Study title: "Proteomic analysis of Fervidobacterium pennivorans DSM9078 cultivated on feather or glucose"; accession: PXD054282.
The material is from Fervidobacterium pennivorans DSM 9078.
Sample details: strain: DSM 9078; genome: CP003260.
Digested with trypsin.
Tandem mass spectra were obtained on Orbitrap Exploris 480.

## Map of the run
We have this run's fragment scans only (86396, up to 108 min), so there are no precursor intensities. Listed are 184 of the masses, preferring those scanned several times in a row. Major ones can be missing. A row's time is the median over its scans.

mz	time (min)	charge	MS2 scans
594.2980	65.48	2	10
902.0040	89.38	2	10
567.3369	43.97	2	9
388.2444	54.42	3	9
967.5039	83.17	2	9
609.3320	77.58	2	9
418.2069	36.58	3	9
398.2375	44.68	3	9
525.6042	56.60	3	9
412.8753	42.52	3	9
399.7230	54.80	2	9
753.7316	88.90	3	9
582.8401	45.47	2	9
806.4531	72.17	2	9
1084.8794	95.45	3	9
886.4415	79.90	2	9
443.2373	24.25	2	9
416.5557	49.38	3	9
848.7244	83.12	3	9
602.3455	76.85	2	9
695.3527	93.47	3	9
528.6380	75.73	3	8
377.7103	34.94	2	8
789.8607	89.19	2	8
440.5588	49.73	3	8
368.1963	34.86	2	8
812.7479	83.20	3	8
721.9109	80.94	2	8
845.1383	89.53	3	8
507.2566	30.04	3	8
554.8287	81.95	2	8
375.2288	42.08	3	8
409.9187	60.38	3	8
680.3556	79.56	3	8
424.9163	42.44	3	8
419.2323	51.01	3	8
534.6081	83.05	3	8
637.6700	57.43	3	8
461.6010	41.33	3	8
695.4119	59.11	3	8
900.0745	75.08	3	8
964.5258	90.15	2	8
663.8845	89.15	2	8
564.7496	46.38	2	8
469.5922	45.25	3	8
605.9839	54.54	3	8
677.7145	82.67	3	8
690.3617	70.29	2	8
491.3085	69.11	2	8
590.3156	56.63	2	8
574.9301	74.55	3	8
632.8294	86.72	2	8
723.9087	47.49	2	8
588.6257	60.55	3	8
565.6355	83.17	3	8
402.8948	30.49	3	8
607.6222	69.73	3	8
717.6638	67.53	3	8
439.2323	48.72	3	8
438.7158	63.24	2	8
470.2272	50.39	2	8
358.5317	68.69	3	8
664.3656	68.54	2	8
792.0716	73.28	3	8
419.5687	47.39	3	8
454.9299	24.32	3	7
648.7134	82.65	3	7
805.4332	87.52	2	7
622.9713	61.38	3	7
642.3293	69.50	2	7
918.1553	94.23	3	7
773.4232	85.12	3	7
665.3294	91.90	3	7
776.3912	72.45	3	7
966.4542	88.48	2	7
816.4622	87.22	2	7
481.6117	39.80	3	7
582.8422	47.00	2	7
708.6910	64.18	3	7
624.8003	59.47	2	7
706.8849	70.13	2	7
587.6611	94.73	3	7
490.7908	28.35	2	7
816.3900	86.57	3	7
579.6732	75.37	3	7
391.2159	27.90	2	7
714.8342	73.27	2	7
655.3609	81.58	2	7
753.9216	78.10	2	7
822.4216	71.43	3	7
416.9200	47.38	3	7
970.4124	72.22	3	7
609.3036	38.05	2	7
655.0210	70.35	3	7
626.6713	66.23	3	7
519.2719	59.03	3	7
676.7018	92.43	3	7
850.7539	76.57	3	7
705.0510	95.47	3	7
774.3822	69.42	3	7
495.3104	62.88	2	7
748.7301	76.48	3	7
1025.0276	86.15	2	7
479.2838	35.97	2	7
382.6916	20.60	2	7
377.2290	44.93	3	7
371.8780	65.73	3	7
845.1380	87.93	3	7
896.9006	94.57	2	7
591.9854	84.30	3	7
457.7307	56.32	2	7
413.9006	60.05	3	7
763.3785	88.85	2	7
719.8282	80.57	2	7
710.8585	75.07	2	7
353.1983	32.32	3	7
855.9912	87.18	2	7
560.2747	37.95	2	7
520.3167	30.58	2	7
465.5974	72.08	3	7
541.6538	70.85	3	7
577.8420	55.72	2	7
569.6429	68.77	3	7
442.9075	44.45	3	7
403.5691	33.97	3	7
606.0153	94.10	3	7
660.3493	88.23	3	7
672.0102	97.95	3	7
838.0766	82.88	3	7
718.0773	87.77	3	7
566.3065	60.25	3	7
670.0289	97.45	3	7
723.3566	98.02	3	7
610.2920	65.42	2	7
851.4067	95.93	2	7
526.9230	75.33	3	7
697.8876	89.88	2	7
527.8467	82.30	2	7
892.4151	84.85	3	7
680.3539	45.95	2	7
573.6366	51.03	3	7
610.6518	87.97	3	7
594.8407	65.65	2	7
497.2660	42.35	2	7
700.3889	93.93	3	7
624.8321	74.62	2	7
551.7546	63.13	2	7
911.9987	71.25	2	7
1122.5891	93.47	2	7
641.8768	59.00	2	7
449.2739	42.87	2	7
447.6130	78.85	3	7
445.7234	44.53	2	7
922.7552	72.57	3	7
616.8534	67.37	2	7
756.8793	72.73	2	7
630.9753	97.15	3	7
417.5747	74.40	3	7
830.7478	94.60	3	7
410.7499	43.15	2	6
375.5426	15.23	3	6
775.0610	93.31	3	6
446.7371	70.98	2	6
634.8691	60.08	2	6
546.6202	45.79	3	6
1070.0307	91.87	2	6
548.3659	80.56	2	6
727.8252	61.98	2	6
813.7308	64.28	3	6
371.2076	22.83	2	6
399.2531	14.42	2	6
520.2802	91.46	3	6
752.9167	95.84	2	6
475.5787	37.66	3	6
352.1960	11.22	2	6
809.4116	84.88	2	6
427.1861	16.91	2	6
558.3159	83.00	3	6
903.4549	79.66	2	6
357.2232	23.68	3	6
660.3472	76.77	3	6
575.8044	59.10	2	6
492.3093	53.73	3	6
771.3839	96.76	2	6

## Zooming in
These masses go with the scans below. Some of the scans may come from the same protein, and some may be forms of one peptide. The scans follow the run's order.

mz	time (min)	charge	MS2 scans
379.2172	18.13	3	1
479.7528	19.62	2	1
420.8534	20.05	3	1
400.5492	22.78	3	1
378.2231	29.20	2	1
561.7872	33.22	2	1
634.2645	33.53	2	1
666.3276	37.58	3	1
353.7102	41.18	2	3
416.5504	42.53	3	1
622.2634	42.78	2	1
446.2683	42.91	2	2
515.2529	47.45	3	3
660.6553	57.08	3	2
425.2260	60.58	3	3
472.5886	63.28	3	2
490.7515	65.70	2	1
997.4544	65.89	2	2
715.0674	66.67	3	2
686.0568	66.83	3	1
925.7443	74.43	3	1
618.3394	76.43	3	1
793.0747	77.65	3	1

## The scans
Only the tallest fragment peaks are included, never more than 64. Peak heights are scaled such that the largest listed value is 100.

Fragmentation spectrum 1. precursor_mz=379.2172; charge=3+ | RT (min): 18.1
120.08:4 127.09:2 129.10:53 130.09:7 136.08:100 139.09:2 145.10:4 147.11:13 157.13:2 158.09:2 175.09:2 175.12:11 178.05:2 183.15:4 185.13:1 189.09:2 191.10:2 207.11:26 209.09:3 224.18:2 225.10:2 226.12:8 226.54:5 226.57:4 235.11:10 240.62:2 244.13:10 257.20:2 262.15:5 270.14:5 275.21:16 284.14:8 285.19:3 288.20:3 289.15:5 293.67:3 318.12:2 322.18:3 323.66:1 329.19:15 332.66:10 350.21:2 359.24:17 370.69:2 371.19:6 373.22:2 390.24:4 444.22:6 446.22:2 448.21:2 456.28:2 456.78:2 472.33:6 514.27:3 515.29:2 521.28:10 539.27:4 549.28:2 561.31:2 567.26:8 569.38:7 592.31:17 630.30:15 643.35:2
Top candidate: SHRGEPIAIR
P(correct): 0.99
Ion assignments: 158.09 is y1-NH3; 175.12 is y1; 191.10 is b3(2+); 225.10 is b2; 284.14 is b5(2+); 285.19 is y5(2+); 288.20 is y2; 323.66 is b6-H2O(2+); 332.66 is b6(2+); 350.21 is y9(3+); 359.24 is y3; 456.28 is y8(2+); 472.33 is y4; 539.27 is a5; 567.26 is b5; 569.38 is y5

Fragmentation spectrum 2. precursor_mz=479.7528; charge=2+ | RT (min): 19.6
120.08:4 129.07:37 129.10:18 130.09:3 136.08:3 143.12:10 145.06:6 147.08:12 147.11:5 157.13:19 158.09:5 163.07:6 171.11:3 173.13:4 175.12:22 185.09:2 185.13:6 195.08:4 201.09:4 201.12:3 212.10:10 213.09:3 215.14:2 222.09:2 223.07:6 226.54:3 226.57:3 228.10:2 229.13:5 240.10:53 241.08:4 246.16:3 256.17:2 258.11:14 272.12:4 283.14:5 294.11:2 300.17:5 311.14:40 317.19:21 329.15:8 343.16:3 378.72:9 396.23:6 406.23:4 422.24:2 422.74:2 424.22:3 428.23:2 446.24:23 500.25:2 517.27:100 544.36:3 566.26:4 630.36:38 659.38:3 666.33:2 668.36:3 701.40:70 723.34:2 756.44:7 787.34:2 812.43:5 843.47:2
Top candidate: EQAIAEAAR
P(correct): 0.99
Ion assignments: 157.13 is int. AI-CO; 158.09 is y1-NH3; 175.12 is y1; 185.13 is int. AI; 201.09 is int. AE; 229.13 is y2-NH3; 240.10 is b2-H2O; 241.08 is b2-NH3; 246.16 is y2; 256.17 is int. AIA; 258.11 is b2; 272.12 is int. AEA; 300.17 is y3-NH3; 311.14 is b3-H2O; 317.19 is y3; 329.15 is b3; 343.16 is int. AEAA; 406.23 is y8-H2O(2+); 424.22 is b4-H2O; 428.23 is y4-H2O; 446.24 is y4; 500.25 is y5-NH3; 517.27 is y5; 630.36 is y6; 701.40 is y7; 812.43 is y8-NH3

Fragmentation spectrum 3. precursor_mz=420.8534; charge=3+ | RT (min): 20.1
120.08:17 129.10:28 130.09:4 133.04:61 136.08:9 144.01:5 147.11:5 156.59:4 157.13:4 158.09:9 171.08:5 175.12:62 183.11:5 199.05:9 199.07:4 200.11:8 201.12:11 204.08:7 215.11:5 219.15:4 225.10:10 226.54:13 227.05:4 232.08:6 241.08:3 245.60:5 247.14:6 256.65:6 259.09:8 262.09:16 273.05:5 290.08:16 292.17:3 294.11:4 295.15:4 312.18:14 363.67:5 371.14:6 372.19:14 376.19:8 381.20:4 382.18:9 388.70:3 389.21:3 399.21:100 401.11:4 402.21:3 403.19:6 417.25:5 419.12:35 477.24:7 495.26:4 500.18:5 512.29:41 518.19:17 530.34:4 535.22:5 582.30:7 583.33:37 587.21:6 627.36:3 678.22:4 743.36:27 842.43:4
Top candidate: C[Carbamidomethyl]EEVC[Carbamidomethyl]AISHR
P(correct): 0.99
Ion assignments: 133.04 is a1; 156.59 is y2(2+); 158.09 is y1-NH3; 175.12 is y1; 183.11 is int. IS-H2O; 200.11 is y3(2+); 201.12 is int. IS; 204.08 is int. C[Carbamidomethyl]A-CO; 225.10 is int. SH; 232.08 is int. C[Carbamidomethyl]A; 241.08 is int. EE-H2O; 256.65 is y4(2+); 259.09 is int. EE; 262.09 is a2; 290.08 is b2; 292.17 is y5(2+); 295.15 is y2-NH3; 312.18 is y2; 363.67 is y6-NH3(2+); 372.19 is y6(2+); 381.20 is y3-H2O; 382.18 is y3-NH3; 399.21 is y3; 401.11 is b3-H2O; 419.12 is b3; 477.24 is y8-H2O(2+); 495.26 is y4-NH3; 500.18 is b4-H2O; 512.29 is y4; 518.19 is b4; 583.33 is y5; 678.22 is b5; 743.36 is y6; 842.43 is y7

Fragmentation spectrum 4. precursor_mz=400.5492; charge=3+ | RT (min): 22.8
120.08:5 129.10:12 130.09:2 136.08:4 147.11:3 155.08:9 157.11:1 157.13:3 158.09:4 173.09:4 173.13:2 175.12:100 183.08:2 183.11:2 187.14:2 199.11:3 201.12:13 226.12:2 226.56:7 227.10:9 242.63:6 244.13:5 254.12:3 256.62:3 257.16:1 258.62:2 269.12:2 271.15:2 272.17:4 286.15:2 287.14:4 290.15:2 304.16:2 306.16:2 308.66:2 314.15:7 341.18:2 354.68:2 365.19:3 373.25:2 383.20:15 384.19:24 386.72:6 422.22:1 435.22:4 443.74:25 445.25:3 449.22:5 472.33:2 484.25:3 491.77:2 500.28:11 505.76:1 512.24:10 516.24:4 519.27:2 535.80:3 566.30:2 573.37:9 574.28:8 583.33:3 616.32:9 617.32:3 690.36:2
Top candidate: EALNRPGGVMR
P(correct): 0.99
Ion assignments: 155.08 is int. PG; 157.11 is y1-H2O; 158.09 is y1-NH3; 173.09 is a2; 175.12 is y1; 183.08 is b2-H2O; 271.15 is int. NR; 306.16 is y2; 308.66 is y6(2+); 341.18 is b6(2+); 386.72 is y7(2+); 435.22 is y8-NH3(2+); 443.74 is y8(2+); 491.77 is y9-NH3(2+); 500.28 is y9(2+); 519.27 is y5; 535.80 is y10(2+); 566.30 is b5-H2O; 616.32 is y6

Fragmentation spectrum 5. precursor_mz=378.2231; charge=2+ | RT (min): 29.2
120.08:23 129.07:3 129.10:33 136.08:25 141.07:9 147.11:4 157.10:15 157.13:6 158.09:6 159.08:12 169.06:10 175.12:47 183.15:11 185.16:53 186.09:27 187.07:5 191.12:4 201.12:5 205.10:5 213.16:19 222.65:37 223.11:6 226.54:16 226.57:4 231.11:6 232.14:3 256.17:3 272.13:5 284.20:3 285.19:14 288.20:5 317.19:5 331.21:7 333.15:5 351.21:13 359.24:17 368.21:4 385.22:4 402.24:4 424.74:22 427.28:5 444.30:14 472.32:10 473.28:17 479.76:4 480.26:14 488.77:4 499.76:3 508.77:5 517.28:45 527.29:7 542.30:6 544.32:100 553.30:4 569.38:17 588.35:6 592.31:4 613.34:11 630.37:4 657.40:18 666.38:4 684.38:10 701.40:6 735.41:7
Against scan 1, the neutral mass is about 380.20 Da lighter. Recurring here: scan 1's y1, y2, y3, y4, y5 and y5(2+). Shifted by that mass: scan 1's b5 to 187.07 (b2 here).
Top candidate: GEPIAIR
P(correct): 0.85
Not ruled out: something unlisted [0.15]
Ion assignments: 158.09 is y1-NH3; 159.08 is a2; 169.06 is b2-H2O; 175.12 is y1; 187.07 is b2; 285.19 is y5(2+); 288.20 is y2; 359.24 is y3; 472.32 is y4; 569.38 is y5

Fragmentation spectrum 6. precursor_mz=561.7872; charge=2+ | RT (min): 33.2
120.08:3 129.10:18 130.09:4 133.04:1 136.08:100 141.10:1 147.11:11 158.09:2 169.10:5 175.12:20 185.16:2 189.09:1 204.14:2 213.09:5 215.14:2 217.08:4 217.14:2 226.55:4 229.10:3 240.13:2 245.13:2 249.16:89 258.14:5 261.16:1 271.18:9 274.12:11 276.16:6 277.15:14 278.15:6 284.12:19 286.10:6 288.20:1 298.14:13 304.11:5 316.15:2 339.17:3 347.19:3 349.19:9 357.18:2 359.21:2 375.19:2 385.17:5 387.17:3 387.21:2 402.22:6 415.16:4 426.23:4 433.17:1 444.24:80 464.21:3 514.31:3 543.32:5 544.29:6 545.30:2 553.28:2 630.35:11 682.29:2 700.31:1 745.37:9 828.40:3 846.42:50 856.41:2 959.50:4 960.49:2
Top candidate: YITDSVPAEK
P(correct): 0.99
Ion assignments: 129.10 is y1-H2O; 130.09 is y1-NH3; 136.08 is Imm-Y; 141.10 is int. PA-CO; 147.11 is y1; 169.10 is int. PA; 189.09 is int. TD-CO; 215.14 is int. IT; 217.08 is int. TD; 249.16 is a2; 258.14 is y2-H2O; 276.16 is y2; 277.15 is b2; 286.10 is int. TDS-H2O; 298.14 is int. PAE; 304.11 is int. TDS; 347.19 is y3; 426.23 is y4-H2O; 444.24 is y4; 553.28 is precursor-NH3(2+); 630.35 is y6; 745.37 is y7; 828.40 is y8-H2O; 846.42 is y8; 959.50 is y9

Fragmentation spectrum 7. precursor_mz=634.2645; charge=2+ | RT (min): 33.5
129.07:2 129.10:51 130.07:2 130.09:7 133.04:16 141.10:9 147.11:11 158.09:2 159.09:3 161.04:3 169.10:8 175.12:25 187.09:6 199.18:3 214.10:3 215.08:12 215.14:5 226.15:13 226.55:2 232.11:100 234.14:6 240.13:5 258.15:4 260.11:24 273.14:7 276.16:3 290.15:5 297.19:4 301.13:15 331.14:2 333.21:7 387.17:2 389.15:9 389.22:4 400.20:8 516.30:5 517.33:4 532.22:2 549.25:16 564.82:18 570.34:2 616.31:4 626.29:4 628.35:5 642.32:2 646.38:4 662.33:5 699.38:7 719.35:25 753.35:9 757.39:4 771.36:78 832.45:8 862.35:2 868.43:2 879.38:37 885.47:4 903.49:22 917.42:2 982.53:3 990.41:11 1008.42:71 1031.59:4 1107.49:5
Top candidate: C[Carbamidomethyl]VEC[Carbamidomethyl]GIC[Carbamidomethyl]VDR
P(correct): 0.99
Ion assignments: 133.04 is a1; 158.09 is y1-NH3; 175.12 is y1; 232.11 is a2; 260.11 is b2; 290.15 is y2; 331.14 is int. C[Carbamidomethyl]GI; 389.15 is b3; 532.22 is y4-NH3; 549.25 is y4; 662.33 is y5; 719.35 is y6; 862.35 is y7-NH3; 879.38 is y7; 990.41 is y8-H2O; 1008.42 is y8; 1107.49 is y9

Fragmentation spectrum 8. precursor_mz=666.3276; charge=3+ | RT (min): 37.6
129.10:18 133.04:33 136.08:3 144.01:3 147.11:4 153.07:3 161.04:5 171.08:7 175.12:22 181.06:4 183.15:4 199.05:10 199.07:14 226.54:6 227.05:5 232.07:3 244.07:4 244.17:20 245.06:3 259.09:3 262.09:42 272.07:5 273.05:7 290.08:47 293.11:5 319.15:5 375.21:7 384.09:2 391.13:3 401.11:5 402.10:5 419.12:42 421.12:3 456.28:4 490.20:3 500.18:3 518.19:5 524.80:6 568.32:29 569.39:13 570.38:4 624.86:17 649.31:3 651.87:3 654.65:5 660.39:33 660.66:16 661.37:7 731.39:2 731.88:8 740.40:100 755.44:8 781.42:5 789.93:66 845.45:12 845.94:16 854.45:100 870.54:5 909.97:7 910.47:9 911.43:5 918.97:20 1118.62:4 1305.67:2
Relative to scan 3, the neutral mass is about 736.42 Da heavier. Shared peaks include that scan's b2, b3, b4 and y1. Moved by the same mass, divided by the ion's charge: scan 3's y2(2+) to 524.80 (y9(2+) here), y3(2+) to 568.32 (y10(2+) here), y4(2+) to 624.86 (y11(2+) here), y5(2+) to 660.39 (y12(2+) here), y6(2+) to 740.40 (y13(2+) here).
Top candidate: C[Carbamidomethyl]EEVC[Carbamidomethyl]AISHRGEPIAIR
P(correct): 0.99
Ion assignments: 133.04 is a1; 175.12 is y1; 232.07 is int. C[Carbamidomethyl]A; 259.09 is int. EE; 262.09 is a2; 272.07 is b2-H2O; 290.08 is b2; 391.13 is a3; 401.11 is b3-H2O; 419.12 is b3; 456.28 is y8(2+); 490.20 is a4; 500.18 is b4-H2O; 518.19 is b4; 524.80 is y9(2+); 568.32 is y10(2+); 624.86 is y11(2+); 651.87 is y12-NH3(2+); 660.39 is y12(2+); 731.39 is y13-H2O(2+); 731.88 is y13-NH3(2+); 740.40 is y13(2+); 755.44 is y7; 781.42 is y14-NH3(2+); 789.93 is y14(2+); 845.45 is y15-H2O(2+); 845.94 is y15-NH3(2+); 854.45 is y15(2+); 909.97 is y16-H2O(2+); 910.47 is y16-NH3(2+); 918.97 is y16(2+)

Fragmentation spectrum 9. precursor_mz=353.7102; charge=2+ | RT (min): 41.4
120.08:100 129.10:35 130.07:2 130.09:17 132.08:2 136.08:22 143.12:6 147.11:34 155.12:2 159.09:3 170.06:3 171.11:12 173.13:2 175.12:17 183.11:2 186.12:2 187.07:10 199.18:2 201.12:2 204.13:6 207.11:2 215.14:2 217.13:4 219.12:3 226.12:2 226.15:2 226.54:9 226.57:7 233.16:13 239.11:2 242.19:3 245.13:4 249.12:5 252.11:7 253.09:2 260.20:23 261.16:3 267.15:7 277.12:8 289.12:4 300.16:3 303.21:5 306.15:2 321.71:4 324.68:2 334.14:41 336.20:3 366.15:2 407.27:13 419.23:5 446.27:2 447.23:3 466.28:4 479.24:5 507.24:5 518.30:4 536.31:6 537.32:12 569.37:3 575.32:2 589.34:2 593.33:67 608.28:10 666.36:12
Top candidate: IFTGVAV
P(correct): 0.95
Ion assignments: 120.08 is Imm-F; 171.11 is y2-H2O; 233.16 is a2; 261.16 is b2; 306.15 is int. FTG; 419.23 is b4; 446.27 is y5; 518.30 is b5; 575.32 is y6-H2O; 589.34 is b6; 593.33 is y6

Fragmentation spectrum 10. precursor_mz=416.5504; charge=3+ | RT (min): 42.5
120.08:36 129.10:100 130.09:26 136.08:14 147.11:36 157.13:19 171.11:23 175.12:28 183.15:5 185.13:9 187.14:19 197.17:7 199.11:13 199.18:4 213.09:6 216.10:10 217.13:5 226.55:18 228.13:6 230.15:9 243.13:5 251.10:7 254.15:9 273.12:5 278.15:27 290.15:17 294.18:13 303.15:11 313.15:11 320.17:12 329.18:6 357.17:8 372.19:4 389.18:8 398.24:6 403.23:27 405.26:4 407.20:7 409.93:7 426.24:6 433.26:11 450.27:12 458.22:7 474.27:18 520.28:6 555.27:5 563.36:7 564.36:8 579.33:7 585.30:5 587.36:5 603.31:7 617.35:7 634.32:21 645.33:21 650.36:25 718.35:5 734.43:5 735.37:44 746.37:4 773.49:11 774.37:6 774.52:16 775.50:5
Top candidate: YRLPDEALDR
P(correct): 0.99
Ion assignments: 136.08 is Imm-Y; 175.12 is y1; 217.13 is b3(2+); 273.12 is y2-NH3; 290.15 is y2; 303.15 is b2-NH3; 320.17 is b2; 403.23 is y3; 405.26 is a3; 433.26 is b3; 474.27 is y4; 585.30 is y5-H2O; 603.31 is y5; 645.33 is b5

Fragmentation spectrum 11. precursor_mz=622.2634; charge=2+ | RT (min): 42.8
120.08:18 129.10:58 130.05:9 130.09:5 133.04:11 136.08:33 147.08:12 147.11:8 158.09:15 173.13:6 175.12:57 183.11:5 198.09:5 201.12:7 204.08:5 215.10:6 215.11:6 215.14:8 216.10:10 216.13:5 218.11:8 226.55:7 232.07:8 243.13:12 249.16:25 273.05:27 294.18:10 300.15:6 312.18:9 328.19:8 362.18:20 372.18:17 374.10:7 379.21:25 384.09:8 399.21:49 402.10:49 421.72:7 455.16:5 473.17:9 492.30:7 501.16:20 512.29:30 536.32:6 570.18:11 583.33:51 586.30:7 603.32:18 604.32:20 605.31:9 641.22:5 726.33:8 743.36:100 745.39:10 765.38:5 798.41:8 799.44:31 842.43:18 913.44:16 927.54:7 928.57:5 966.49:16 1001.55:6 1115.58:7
Against scan 3, the neutral mass is about 17.03 Da lighter. Recurring here: scan 3's y1, y2, y3, y4, y5, y6, y6(2+) and y7. Shifted by that mass: scan 3's b2 to 273.05, b3 to 402.10, b4 to 501.16.
Top candidate: C[Pyro-carbamidomethyl]EEVC[Carbamidomethyl]AISHR
P(correct): 0.75
Not ruled out: something unlisted [0.25]
Ion assignments: 133.04 is Imm-C(cam); 158.09 is y1-NH3; 173.13 is int. IS-CO; 175.12 is y1; 183.11 is int. IS-H2O; 201.12 is int. IS; 204.08 is int. C[Carbamidomethyl]A-CO; 232.07 is int. C[Carbamidomethyl]A; 273.05 is b2; 312.18 is y2; 372.18 is y6(2+); 374.10 is a3; 384.09 is b3-H2O; 399.21 is y3; 402.10 is b3; 421.72 is y7(2+); 473.17 is a4; 501.16 is b4; 512.29 is y4; 583.33 is y5; 726.33 is y6-NH3; 743.36 is y6; 842.43 is y7

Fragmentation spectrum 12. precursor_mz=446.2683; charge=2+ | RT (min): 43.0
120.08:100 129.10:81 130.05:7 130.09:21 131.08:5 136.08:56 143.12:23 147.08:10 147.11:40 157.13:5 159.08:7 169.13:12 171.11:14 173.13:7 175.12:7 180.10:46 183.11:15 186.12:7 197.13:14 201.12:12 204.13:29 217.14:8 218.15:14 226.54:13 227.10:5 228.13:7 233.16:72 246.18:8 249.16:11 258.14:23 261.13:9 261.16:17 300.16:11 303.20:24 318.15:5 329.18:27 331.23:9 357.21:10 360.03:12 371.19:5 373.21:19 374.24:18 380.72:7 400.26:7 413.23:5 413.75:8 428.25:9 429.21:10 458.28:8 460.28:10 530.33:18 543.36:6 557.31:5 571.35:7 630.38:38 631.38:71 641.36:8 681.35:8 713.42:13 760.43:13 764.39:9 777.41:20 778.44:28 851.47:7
Relative to scan 9, this peptide measures about 185.12 Da heavier. Shared peaks include that scan's b2. Shifted by that mass: that scan's y5 to 631.38 (y7 here), y6 to 778.44 (y8 here).
Top candidate: IFTGVAVGK
P(correct): 0.99
Ion assignments: 120.08 is Imm-F; 129.10 is y1-H2O; 130.09 is y1-NH3; 131.08 is int. TG-CO; 143.12 is int. VA-CO; 147.11 is y1; 159.08 is int. TG; 171.11 is int. VA; 186.12 is y2-H2O; 204.13 is y2; 228.13 is int. GVA; 233.16 is a2; 258.14 is int. TGV; 261.16 is b2; 303.20 is y3; 329.18 is int. TGVA; 357.21 is y4-NH3; 374.24 is y4; 380.72 is y8-H2O(2+); 530.33 is y6; 631.38 is y7; 760.43 is y8-H2O; 778.44 is y8
Apparently also in the isolation window: LM[Oxidation]GIELAK (2+, m/z 445.75): 218.15 is y2; 261.13 is b2; 318.15 is b3; 331.23 is y3; 460.28 is y4; 630.38 is y6; 777.41 is y7

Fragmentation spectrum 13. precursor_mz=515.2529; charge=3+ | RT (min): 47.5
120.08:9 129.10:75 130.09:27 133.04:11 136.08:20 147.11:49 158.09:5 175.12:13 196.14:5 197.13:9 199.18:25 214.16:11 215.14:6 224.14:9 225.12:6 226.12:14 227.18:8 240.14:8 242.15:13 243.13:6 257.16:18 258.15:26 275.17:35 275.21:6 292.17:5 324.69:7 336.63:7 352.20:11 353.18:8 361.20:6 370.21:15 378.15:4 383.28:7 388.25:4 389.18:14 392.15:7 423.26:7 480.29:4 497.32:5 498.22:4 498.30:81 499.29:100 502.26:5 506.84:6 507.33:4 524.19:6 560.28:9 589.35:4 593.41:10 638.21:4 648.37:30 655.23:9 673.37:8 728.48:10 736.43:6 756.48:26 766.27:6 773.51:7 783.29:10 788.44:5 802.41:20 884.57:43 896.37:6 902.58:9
Top candidate: C[Carbamidomethyl]PEHMQIPQYIK
P(correct): 0.99
Ion assignments: 129.10 is y1-H2O; 130.09 is y1-NH3; 133.04 is a1; 136.08 is Imm-Y; 147.11 is y1; 324.69 is y5(2+); 389.18 is int. PQY; 392.15 is b6(2+); 423.26 is y3; 502.26 is y8-NH3(2+); 524.19 is b4; 648.37 is y5; 655.23 is b5; 766.27 is b6-NH3; 783.29 is b6; 896.37 is b7

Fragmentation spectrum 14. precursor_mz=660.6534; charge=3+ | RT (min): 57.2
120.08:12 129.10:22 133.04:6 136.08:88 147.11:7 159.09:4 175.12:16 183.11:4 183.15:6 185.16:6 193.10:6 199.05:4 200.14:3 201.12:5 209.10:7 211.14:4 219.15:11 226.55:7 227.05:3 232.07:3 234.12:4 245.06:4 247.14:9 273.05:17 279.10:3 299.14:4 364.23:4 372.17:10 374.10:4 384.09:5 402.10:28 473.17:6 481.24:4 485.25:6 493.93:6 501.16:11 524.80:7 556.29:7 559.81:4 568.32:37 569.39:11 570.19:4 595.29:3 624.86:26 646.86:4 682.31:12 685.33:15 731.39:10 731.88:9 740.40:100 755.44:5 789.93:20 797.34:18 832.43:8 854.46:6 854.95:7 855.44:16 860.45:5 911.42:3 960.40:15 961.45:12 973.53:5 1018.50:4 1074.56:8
Compared with scan 8, this peptide measures about 17.02 Da lighter. Shared peaks include that scan's y1, y7, y9(2+), y10(2+), y11(2+), y13(2+), y14(2+) and y15(2+). Shifted by that mass: that scan's b2 to 273.05, b3 to 402.10, b4 to 501.16.
Top candidate: C[Pyro-carbamidomethyl]EEVC[Carbamidomethyl]AISHRGEPIAIR
P(correct): 0.75
Not ruled out: something unlisted [0.25]
Ion assignments: 133.04 is Imm-C(cam); 175.12 is y1; 183.11 is int. IS-H2O; 183.15 is int. PI-CO; 201.12 is int. IS; 211.14 is int. PI; 232.07 is int. C[Carbamidomethyl]A; 245.06 is a2; 273.05 is b2; 374.10 is a3; 384.09 is b3-H2O; 402.10 is b3; 473.17 is a4; 501.16 is b4; 524.80 is y9(2+); 559.81 is y10-NH3(2+); 568.32 is y10(2+); 624.86 is y11(2+); 731.39 is y13-H2O(2+); 731.88 is y13-NH3(2+); 740.40 is y13(2+); 755.44 is y7; 789.93 is y14(2+); 854.46 is y15(2+); 854.95 is y15(2+) M+1

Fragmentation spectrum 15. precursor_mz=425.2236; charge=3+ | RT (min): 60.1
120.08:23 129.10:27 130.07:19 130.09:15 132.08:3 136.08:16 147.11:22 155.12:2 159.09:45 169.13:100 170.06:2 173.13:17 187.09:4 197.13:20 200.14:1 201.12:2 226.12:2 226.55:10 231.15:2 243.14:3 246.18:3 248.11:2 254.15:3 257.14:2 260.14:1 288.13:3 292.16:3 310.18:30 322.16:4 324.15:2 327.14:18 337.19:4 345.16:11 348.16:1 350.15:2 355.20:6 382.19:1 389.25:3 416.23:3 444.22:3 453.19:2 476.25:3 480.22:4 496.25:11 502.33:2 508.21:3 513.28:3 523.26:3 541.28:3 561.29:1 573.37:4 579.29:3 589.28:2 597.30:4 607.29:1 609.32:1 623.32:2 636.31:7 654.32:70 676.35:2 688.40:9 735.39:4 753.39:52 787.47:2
Top candidate: WHEIVTFDVK
P(correct): 0.35
Not ruled out: something unlisted [0.65]
Ion assignments: 120.08 is Imm-F; 129.10 is y1-H2O; 130.09 is y1-NH3; 147.11 is y1; 159.09 is Imm-W; 246.18 is y2; 324.15 is b2; 453.19 is b3; 609.32 is y5

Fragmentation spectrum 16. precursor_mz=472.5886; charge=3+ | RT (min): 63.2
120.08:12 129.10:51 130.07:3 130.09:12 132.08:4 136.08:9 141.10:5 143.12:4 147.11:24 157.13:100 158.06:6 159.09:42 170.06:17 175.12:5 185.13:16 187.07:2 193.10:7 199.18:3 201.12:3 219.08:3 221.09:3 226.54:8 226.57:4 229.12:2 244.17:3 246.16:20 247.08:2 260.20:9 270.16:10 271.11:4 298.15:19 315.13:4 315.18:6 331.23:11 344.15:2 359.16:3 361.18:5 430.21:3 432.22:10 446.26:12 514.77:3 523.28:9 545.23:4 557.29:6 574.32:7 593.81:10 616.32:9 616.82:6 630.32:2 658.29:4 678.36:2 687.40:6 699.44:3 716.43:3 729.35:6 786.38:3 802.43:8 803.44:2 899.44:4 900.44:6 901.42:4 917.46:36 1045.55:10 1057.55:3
Top candidate: AIWKDDLQDALK
P(correct): 0.99
Ion assignments: 129.10 is y1-H2O; 130.09 is y1-NH3; 147.11 is y1; 157.13 is a2; 159.09 is Imm-W; 185.13 is b2; 187.07 is int. DA; 260.20 is y2; 315.13 is int. QDA; 315.18 is int. WK; 331.23 is y3; 359.16 is int. KDD; 430.21 is int. WKD; 446.26 is y4; 514.77 is y9-NH3(2+); 523.28 is y9(2+); 545.23 is int. WKDD; 557.29 is y5-NH3; 574.32 is y5; 616.32 is y10(2+); 687.40 is y6; 729.35 is b6; 802.43 is y7; 899.44 is y8-H2O; 900.44 is y8-NH3; 917.46 is y8; 1045.55 is y9

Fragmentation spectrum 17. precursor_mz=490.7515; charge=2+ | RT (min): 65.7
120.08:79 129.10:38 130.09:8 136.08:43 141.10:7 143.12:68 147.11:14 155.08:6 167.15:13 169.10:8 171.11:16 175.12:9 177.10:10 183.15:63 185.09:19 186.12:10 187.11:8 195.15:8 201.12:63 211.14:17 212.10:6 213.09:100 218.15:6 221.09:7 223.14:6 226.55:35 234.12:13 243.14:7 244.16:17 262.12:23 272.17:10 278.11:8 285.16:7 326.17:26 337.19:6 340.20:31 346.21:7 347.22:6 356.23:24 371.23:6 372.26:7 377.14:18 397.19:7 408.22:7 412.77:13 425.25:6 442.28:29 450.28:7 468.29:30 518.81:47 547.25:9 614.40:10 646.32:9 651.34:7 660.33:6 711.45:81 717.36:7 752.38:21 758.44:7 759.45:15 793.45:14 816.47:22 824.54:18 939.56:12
Top candidate: DITFDELK
P(correct): 0.45
Not ruled out: something unlisted [0.55]
Ion assignments: 120.08 is Imm-F; 129.10 is y1-H2O; 130.09 is y1-NH3; 147.11 is y1; 201.12 is a2; 326.17 is y5(2+); 371.23 is y3-H2O; 651.34 is y5; 752.38 is y6
Apparently also in the isolation window: YGGFIPGIR (2+, m/z 490.27): 175.12 is y1; 221.09 is b2; 278.11 is b3; 442.28 is y4; 759.45 is y7; 816.47 is y8

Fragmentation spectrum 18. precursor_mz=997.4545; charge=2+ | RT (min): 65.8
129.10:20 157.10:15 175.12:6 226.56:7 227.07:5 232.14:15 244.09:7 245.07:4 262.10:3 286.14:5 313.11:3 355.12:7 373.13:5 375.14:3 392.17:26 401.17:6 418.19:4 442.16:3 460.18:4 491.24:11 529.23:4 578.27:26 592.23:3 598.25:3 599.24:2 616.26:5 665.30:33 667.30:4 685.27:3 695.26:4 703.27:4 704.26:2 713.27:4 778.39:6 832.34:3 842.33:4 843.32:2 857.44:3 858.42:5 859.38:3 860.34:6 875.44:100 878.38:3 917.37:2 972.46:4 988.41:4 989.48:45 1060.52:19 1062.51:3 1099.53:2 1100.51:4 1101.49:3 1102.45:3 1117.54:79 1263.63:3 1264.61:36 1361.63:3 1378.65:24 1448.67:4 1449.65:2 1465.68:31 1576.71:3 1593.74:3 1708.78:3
Top candidate: GVEDQSNFGANPLSSVC[Carbamidomethyl]GR
P(correct): 0.99
Ion assignments: 129.10 is a2; 157.10 is b2; 175.12 is y1; 232.14 is y2; 244.09 is int. DQ; 286.14 is b3; 373.13 is int. EDQ; 375.14 is y3-NH3; 392.17 is y3; 401.17 is b4; 491.24 is y4; 529.23 is b5; 578.27 is y5; 598.25 is b6-H2O; 616.26 is b6; 665.30 is y6; 713.27 is b7-NH3; 778.39 is y7; 858.42 is y8-NH3; 860.34 is b8-NH3; 875.44 is y8; 917.37 is b9-NH3; 972.46 is y9-NH3; 988.41 is b10-NH3; 989.48 is y9; 1060.52 is y10; 1099.53 is y11-H2O; 1100.51 is y11-NH3; 1102.45 is b11-NH3; 1117.54 is y11; 1264.61 is y12; 1361.63 is y13-NH3; 1378.65 is y13; 1448.67 is y14-NH3; 1465.68 is y14; 1576.71 is y15-NH3; 1593.74 is y15; 1708.78 is y16

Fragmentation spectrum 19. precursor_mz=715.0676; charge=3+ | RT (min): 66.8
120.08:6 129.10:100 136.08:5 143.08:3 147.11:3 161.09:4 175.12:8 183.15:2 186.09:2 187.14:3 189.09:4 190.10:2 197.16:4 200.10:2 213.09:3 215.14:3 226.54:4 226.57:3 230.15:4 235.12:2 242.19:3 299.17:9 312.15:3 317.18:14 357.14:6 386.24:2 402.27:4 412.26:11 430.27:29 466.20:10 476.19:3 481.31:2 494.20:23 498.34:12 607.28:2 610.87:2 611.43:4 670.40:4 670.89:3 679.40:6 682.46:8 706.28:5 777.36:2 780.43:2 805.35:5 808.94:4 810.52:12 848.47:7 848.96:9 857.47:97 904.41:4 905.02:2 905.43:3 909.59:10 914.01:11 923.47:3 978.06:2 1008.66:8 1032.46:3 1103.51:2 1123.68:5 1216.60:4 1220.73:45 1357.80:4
Top candidate: STKIPGSDHPDVVQALPLLR
P(correct): 0.99
Ion assignments: 161.09 is a2; 175.12 is y1; 189.09 is b2; 200.10 is int. QA; 213.09 is int. PD; 230.15 is int. TK; 235.12 is int. HP; 242.19 is int. KI; 299.17 is b3-H2O; 312.15 is int. PDV; 317.18 is b3; 357.14 is int. PGSD; 402.27 is a4; 412.26 is b4-H2O; 430.27 is b4; 481.31 is y4-NH3; 494.20 is int. PGSDH; 498.34 is y4; 610.87 is y11(2+); 611.43 is y5; 670.40 is y12-H2O(2+); 670.89 is y12-NH3(2+); 679.40 is y12(2+); 682.46 is y6; 780.43 is y14(2+); 808.94 is y15(2+); 810.52 is y7; 848.47 is y16-H2O(2+); 848.96 is y16-NH3(2+); 857.47 is y16(2+); 909.59 is y8; 914.01 is y17(2+); 923.47 is b9; 978.06 is y18(2+); 1008.66 is y9; 1123.68 is y10; 1216.60 is b12-H2O; 1220.73 is y11; 1357.80 is y12

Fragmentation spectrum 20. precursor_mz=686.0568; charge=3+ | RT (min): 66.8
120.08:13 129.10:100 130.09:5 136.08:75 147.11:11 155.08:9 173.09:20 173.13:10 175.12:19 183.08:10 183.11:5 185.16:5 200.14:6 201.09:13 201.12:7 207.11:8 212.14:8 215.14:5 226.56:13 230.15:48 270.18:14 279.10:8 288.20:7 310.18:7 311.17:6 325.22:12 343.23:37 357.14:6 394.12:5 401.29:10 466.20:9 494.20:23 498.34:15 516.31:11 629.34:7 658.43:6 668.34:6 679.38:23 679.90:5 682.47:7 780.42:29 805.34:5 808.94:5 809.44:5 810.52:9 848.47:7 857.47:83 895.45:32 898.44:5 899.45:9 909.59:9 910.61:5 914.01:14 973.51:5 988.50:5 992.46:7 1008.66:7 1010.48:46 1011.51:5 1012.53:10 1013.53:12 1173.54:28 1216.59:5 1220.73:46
Relative to scan 19, this peptide measures about 87.03 Da lighter. Recurring here: that scan's y7, y8, y9, y11, y14(2+), y15(2+), y16(2+) and y17(2+). Shifted by that mass: scan 19's b3 to 230.15 (b2 here), b4 to 343.23 (b3 here).
Top candidate: TKIPGSDHPDVVQALPLLR
P(correct): 0.99
Ion assignments: 175.12 is y1; 212.14 is b2-H2O; 230.15 is b2; 288.20 is y2; 325.22 is b3-H2O; 343.23 is b3; 401.29 is y3; 494.20 is int. PGSDH; 498.34 is y4; 682.47 is y6; 780.42 is y14(2+); 808.94 is y15(2+); 809.44 is y15(2+) M+1; 810.52 is y7; 848.47 is y16-H2O(2+); 857.47 is y16(2+); 909.59 is y8; 914.01 is y17(2+); 1008.66 is y9; 1220.73 is y11

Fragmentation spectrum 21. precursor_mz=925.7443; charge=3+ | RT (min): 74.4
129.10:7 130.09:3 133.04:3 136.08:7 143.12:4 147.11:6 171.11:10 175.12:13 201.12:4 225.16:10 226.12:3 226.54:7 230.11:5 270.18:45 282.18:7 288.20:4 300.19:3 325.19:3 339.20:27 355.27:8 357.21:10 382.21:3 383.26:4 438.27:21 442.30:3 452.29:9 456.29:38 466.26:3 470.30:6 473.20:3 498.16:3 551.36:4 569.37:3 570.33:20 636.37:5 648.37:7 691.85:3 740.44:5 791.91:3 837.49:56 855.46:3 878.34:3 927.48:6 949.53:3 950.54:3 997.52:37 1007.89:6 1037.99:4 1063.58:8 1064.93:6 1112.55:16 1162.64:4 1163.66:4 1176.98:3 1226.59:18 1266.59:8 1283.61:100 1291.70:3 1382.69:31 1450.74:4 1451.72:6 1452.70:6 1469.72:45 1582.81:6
Top candidate: C[Pyro-carbamidomethyl]VEC[Carbamidomethyl]GIC[Carbamidomethyl]VDRC[Carbamidomethyl]PEHMQIPQYIK
P(correct): 0.30
Not ruled out: something unlisted [0.70]
Ion assignments: 129.10 is y1-H2O; 130.09 is y1-NH3; 133.04 is Imm-C(cam); 136.08 is Imm-Y; 147.11 is y1; 648.37 is y5; 878.34 is b14(2+); 1007.89 is b16(2+); 1176.98 is b19(2+)

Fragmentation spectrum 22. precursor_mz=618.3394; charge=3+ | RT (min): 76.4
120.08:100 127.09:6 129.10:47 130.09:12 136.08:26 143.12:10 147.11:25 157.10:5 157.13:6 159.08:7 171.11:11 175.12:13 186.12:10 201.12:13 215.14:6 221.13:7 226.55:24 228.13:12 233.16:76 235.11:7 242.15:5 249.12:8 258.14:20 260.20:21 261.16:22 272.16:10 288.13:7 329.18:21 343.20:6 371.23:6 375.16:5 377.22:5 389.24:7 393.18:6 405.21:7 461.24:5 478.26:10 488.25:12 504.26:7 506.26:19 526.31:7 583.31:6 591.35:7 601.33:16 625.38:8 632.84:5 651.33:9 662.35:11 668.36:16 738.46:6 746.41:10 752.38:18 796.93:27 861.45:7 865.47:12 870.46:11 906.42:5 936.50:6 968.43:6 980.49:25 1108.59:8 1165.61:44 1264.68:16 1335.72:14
Against scan 12, this peptide measures about 961.47 Da heavier. Recurring here: that scan's b2 and y1. Shifted by that mass: scan 12's y2 to 1165.61 (y10 here), y3 to 1264.68 (y11 here), y4 to 1335.72 (y12 here).
Top candidate: IFTGVAVGKDITFDELK
P(correct): 0.99
Ion assignments: 120.08 is Imm-F; 129.10 is y1-H2O; 130.09 is y1-NH3; 143.12 is int. VA-CO; 147.11 is y1; 157.10 is int. GV; 159.08 is int. TG; 171.11 is int. VA; 186.12 is int. GK; 215.14 is int. IT; 221.13 is int. FT-CO; 228.13 is int. GVA; 233.16 is a2; 249.12 is int. FT; 258.14 is int. TGV; 260.20 is y2; 261.16 is b2; 329.18 is int. TGVA; 371.23 is y3-H2O; 389.24 is y3; 405.21 is int. FTGV; 583.31 is y10(2+); 632.84 is y11(2+); 651.33 is y5; 668.36 is y12(2+); 746.41 is y14(2+); 752.38 is y6; 796.93 is y15(2+); 861.45 is y16-H2O(2+); 865.47 is y7; 870.46 is y16(2+); 980.49 is y8; 1108.59 is y9; 1165.61 is y10; 1264.68 is y11; 1335.72 is y12

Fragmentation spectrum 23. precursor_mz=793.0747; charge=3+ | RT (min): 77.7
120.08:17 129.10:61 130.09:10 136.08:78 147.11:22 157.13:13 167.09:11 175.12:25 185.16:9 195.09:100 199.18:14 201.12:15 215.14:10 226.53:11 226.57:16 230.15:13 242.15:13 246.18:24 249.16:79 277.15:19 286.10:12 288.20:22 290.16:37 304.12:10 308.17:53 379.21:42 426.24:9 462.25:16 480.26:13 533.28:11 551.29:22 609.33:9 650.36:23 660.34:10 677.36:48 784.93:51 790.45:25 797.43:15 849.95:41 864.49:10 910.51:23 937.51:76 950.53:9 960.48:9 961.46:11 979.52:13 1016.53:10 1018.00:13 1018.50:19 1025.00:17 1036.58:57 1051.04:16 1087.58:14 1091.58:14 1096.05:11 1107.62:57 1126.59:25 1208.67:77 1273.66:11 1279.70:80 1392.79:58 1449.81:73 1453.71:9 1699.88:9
Top candidate: YITDSVPAEKWHEIVTFDVK
P(correct): 0.90
Ion assignments: 120.08 is Imm-F; 129.10 is y1-H2O; 130.09 is y1-NH3; 136.08 is Imm-Y; 147.11 is y1; 246.18 is y2; 249.16 is a2; 277.15 is b2; 609.33 is y5; 849.95 is y14(2+); 950.53 is y8; 1051.04 is y18(2+); 1087.58 is y9; 1273.66 is y10

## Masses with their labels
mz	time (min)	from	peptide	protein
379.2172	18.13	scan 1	SHRGEPIAIR	NADPH-dependent glutamate synthase beta chain-like oxidoreductase (H9UEW4)
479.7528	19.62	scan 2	EQAIAEAAR	NADPH-dependent glutamate synthase beta chain-like oxidoreductase (H9UEW4)
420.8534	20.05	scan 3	C[Carbamidomethyl]EEVC[Carbamidomethyl]AISHR	NADPH-dependent glutamate synthase beta chain-like oxidoreductase (H9UEW4)
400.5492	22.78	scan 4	EALNRPGGVMR	NADPH-dependent glutamate synthase beta chain-like oxidoreductase (H9UEW4)
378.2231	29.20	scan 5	GEPIAIR	NADPH-dependent glutamate synthase beta chain-like oxidoreductase (H9UEW4)
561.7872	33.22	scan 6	YITDSVPAEK	NADPH-dependent glutamate synthase beta chain-like oxidoreductase (H9UEW4)
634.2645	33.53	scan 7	C[Carbamidomethyl]VEC[Carbamidomethyl]GIC[Carbamidomethyl]VDR	NADPH-dependent glutamate synthase beta chain-like oxidoreductase (H9UEW4)
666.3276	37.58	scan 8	C[Carbamidomethyl]EEVC[Carbamidomethyl]AISHRGEPIAIR	NADPH-dependent glutamate synthase beta chain-like oxidoreductase (H9UEW4)
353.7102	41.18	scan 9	IFTGVAV	NADPH-dependent glutamate synthase beta chain-like oxidoreductase (H9UEW4)
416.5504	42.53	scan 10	YRLPDEALDR	NADPH-dependent glutamate synthase beta chain-like oxidoreductase (H9UEW4)
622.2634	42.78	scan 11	C[Pyro-carbamidomethyl]EEVC[Carbamidomethyl]AISHR (uncertain)	NADPH-dependent glutamate synthase beta chain-like oxidoreductase (H9UEW4), if the peptide is right
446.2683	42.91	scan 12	IFTGVAVGK	NADPH-dependent glutamate synthase beta chain-like oxidoreductase (H9UEW4)
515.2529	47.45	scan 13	C[Carbamidomethyl]PEHMQIPQYIK	NADPH-dependent glutamate synthase beta chain-like oxidoreductase (H9UEW4)
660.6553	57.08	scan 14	C[Pyro-carbamidomethyl]EEVC[Carbamidomethyl]AISHRGEPIAIR (uncertain)	NADPH-dependent glutamate synthase beta chain-like oxidoreductase (H9UEW4), if the peptide is right
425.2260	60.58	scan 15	WHEIVTFDVK (only a guess)	NADPH-dependent glutamate synthase beta chain-like oxidoreductase (H9UEW4), if the peptide is right
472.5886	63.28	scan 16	AIWKDDLQDALK	NADPH-dependent glutamate synthase beta chain-like oxidoreductase (H9UEW4)
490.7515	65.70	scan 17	DITFDELK (only a guess)	NADPH-dependent glutamate synthase beta chain-like oxidoreductase (H9UEW4), if the peptide is right
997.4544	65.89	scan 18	GVEDQSNFGANPLSSVC[Carbamidomethyl]GR	NADPH-dependent glutamate synthase beta chain-like oxidoreductase (H9UEW4)
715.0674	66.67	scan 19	STKIPGSDHPDVVQALPLLR	NADPH-dependent glutamate synthase beta chain-like oxidoreductase (H9UEW4)
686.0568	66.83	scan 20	TKIPGSDHPDVVQALPLLR	NADPH-dependent glutamate synthase beta chain-like oxidoreductase (H9UEW4)
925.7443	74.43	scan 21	C[Pyro-carbamidomethyl]VEC[Carbamidomethyl]GIC[Carbamidomethyl]VDRC[Carbamidomethyl]PEHMQIPQYIK (only a guess)	NADPH-dependent glutamate synthase beta chain-like oxidoreductase (H9UEW4), if the peptide is right
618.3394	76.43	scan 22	IFTGVAVGKDITFDELK	NADPH-dependent glutamate synthase beta chain-like oxidoreductase (H9UEW4)
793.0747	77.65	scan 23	YITDSVPAEKWHEIVTFDVK	NADPH-dependent glutamate synthase beta chain-like oxidoreductase (H9UEW4)

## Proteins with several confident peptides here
- Scans 1, 2, 3, 4, 5, 6, 7, 8, 9, 10, 12, 13, 16, 18, 19, 20, 22 and 23: 18 peptides of NADPH-dependent glutamate synthase beta chain-like oxidoreductase (Ferpe_2010, H9UEW4). These scans cover residues 187-229, 234-252, 258-274, 279-298, 331-341, 347-356, 368-384 and 401-420 of its 624 residues. Scans 11, 14, 15, 17 and 21 may belong here too.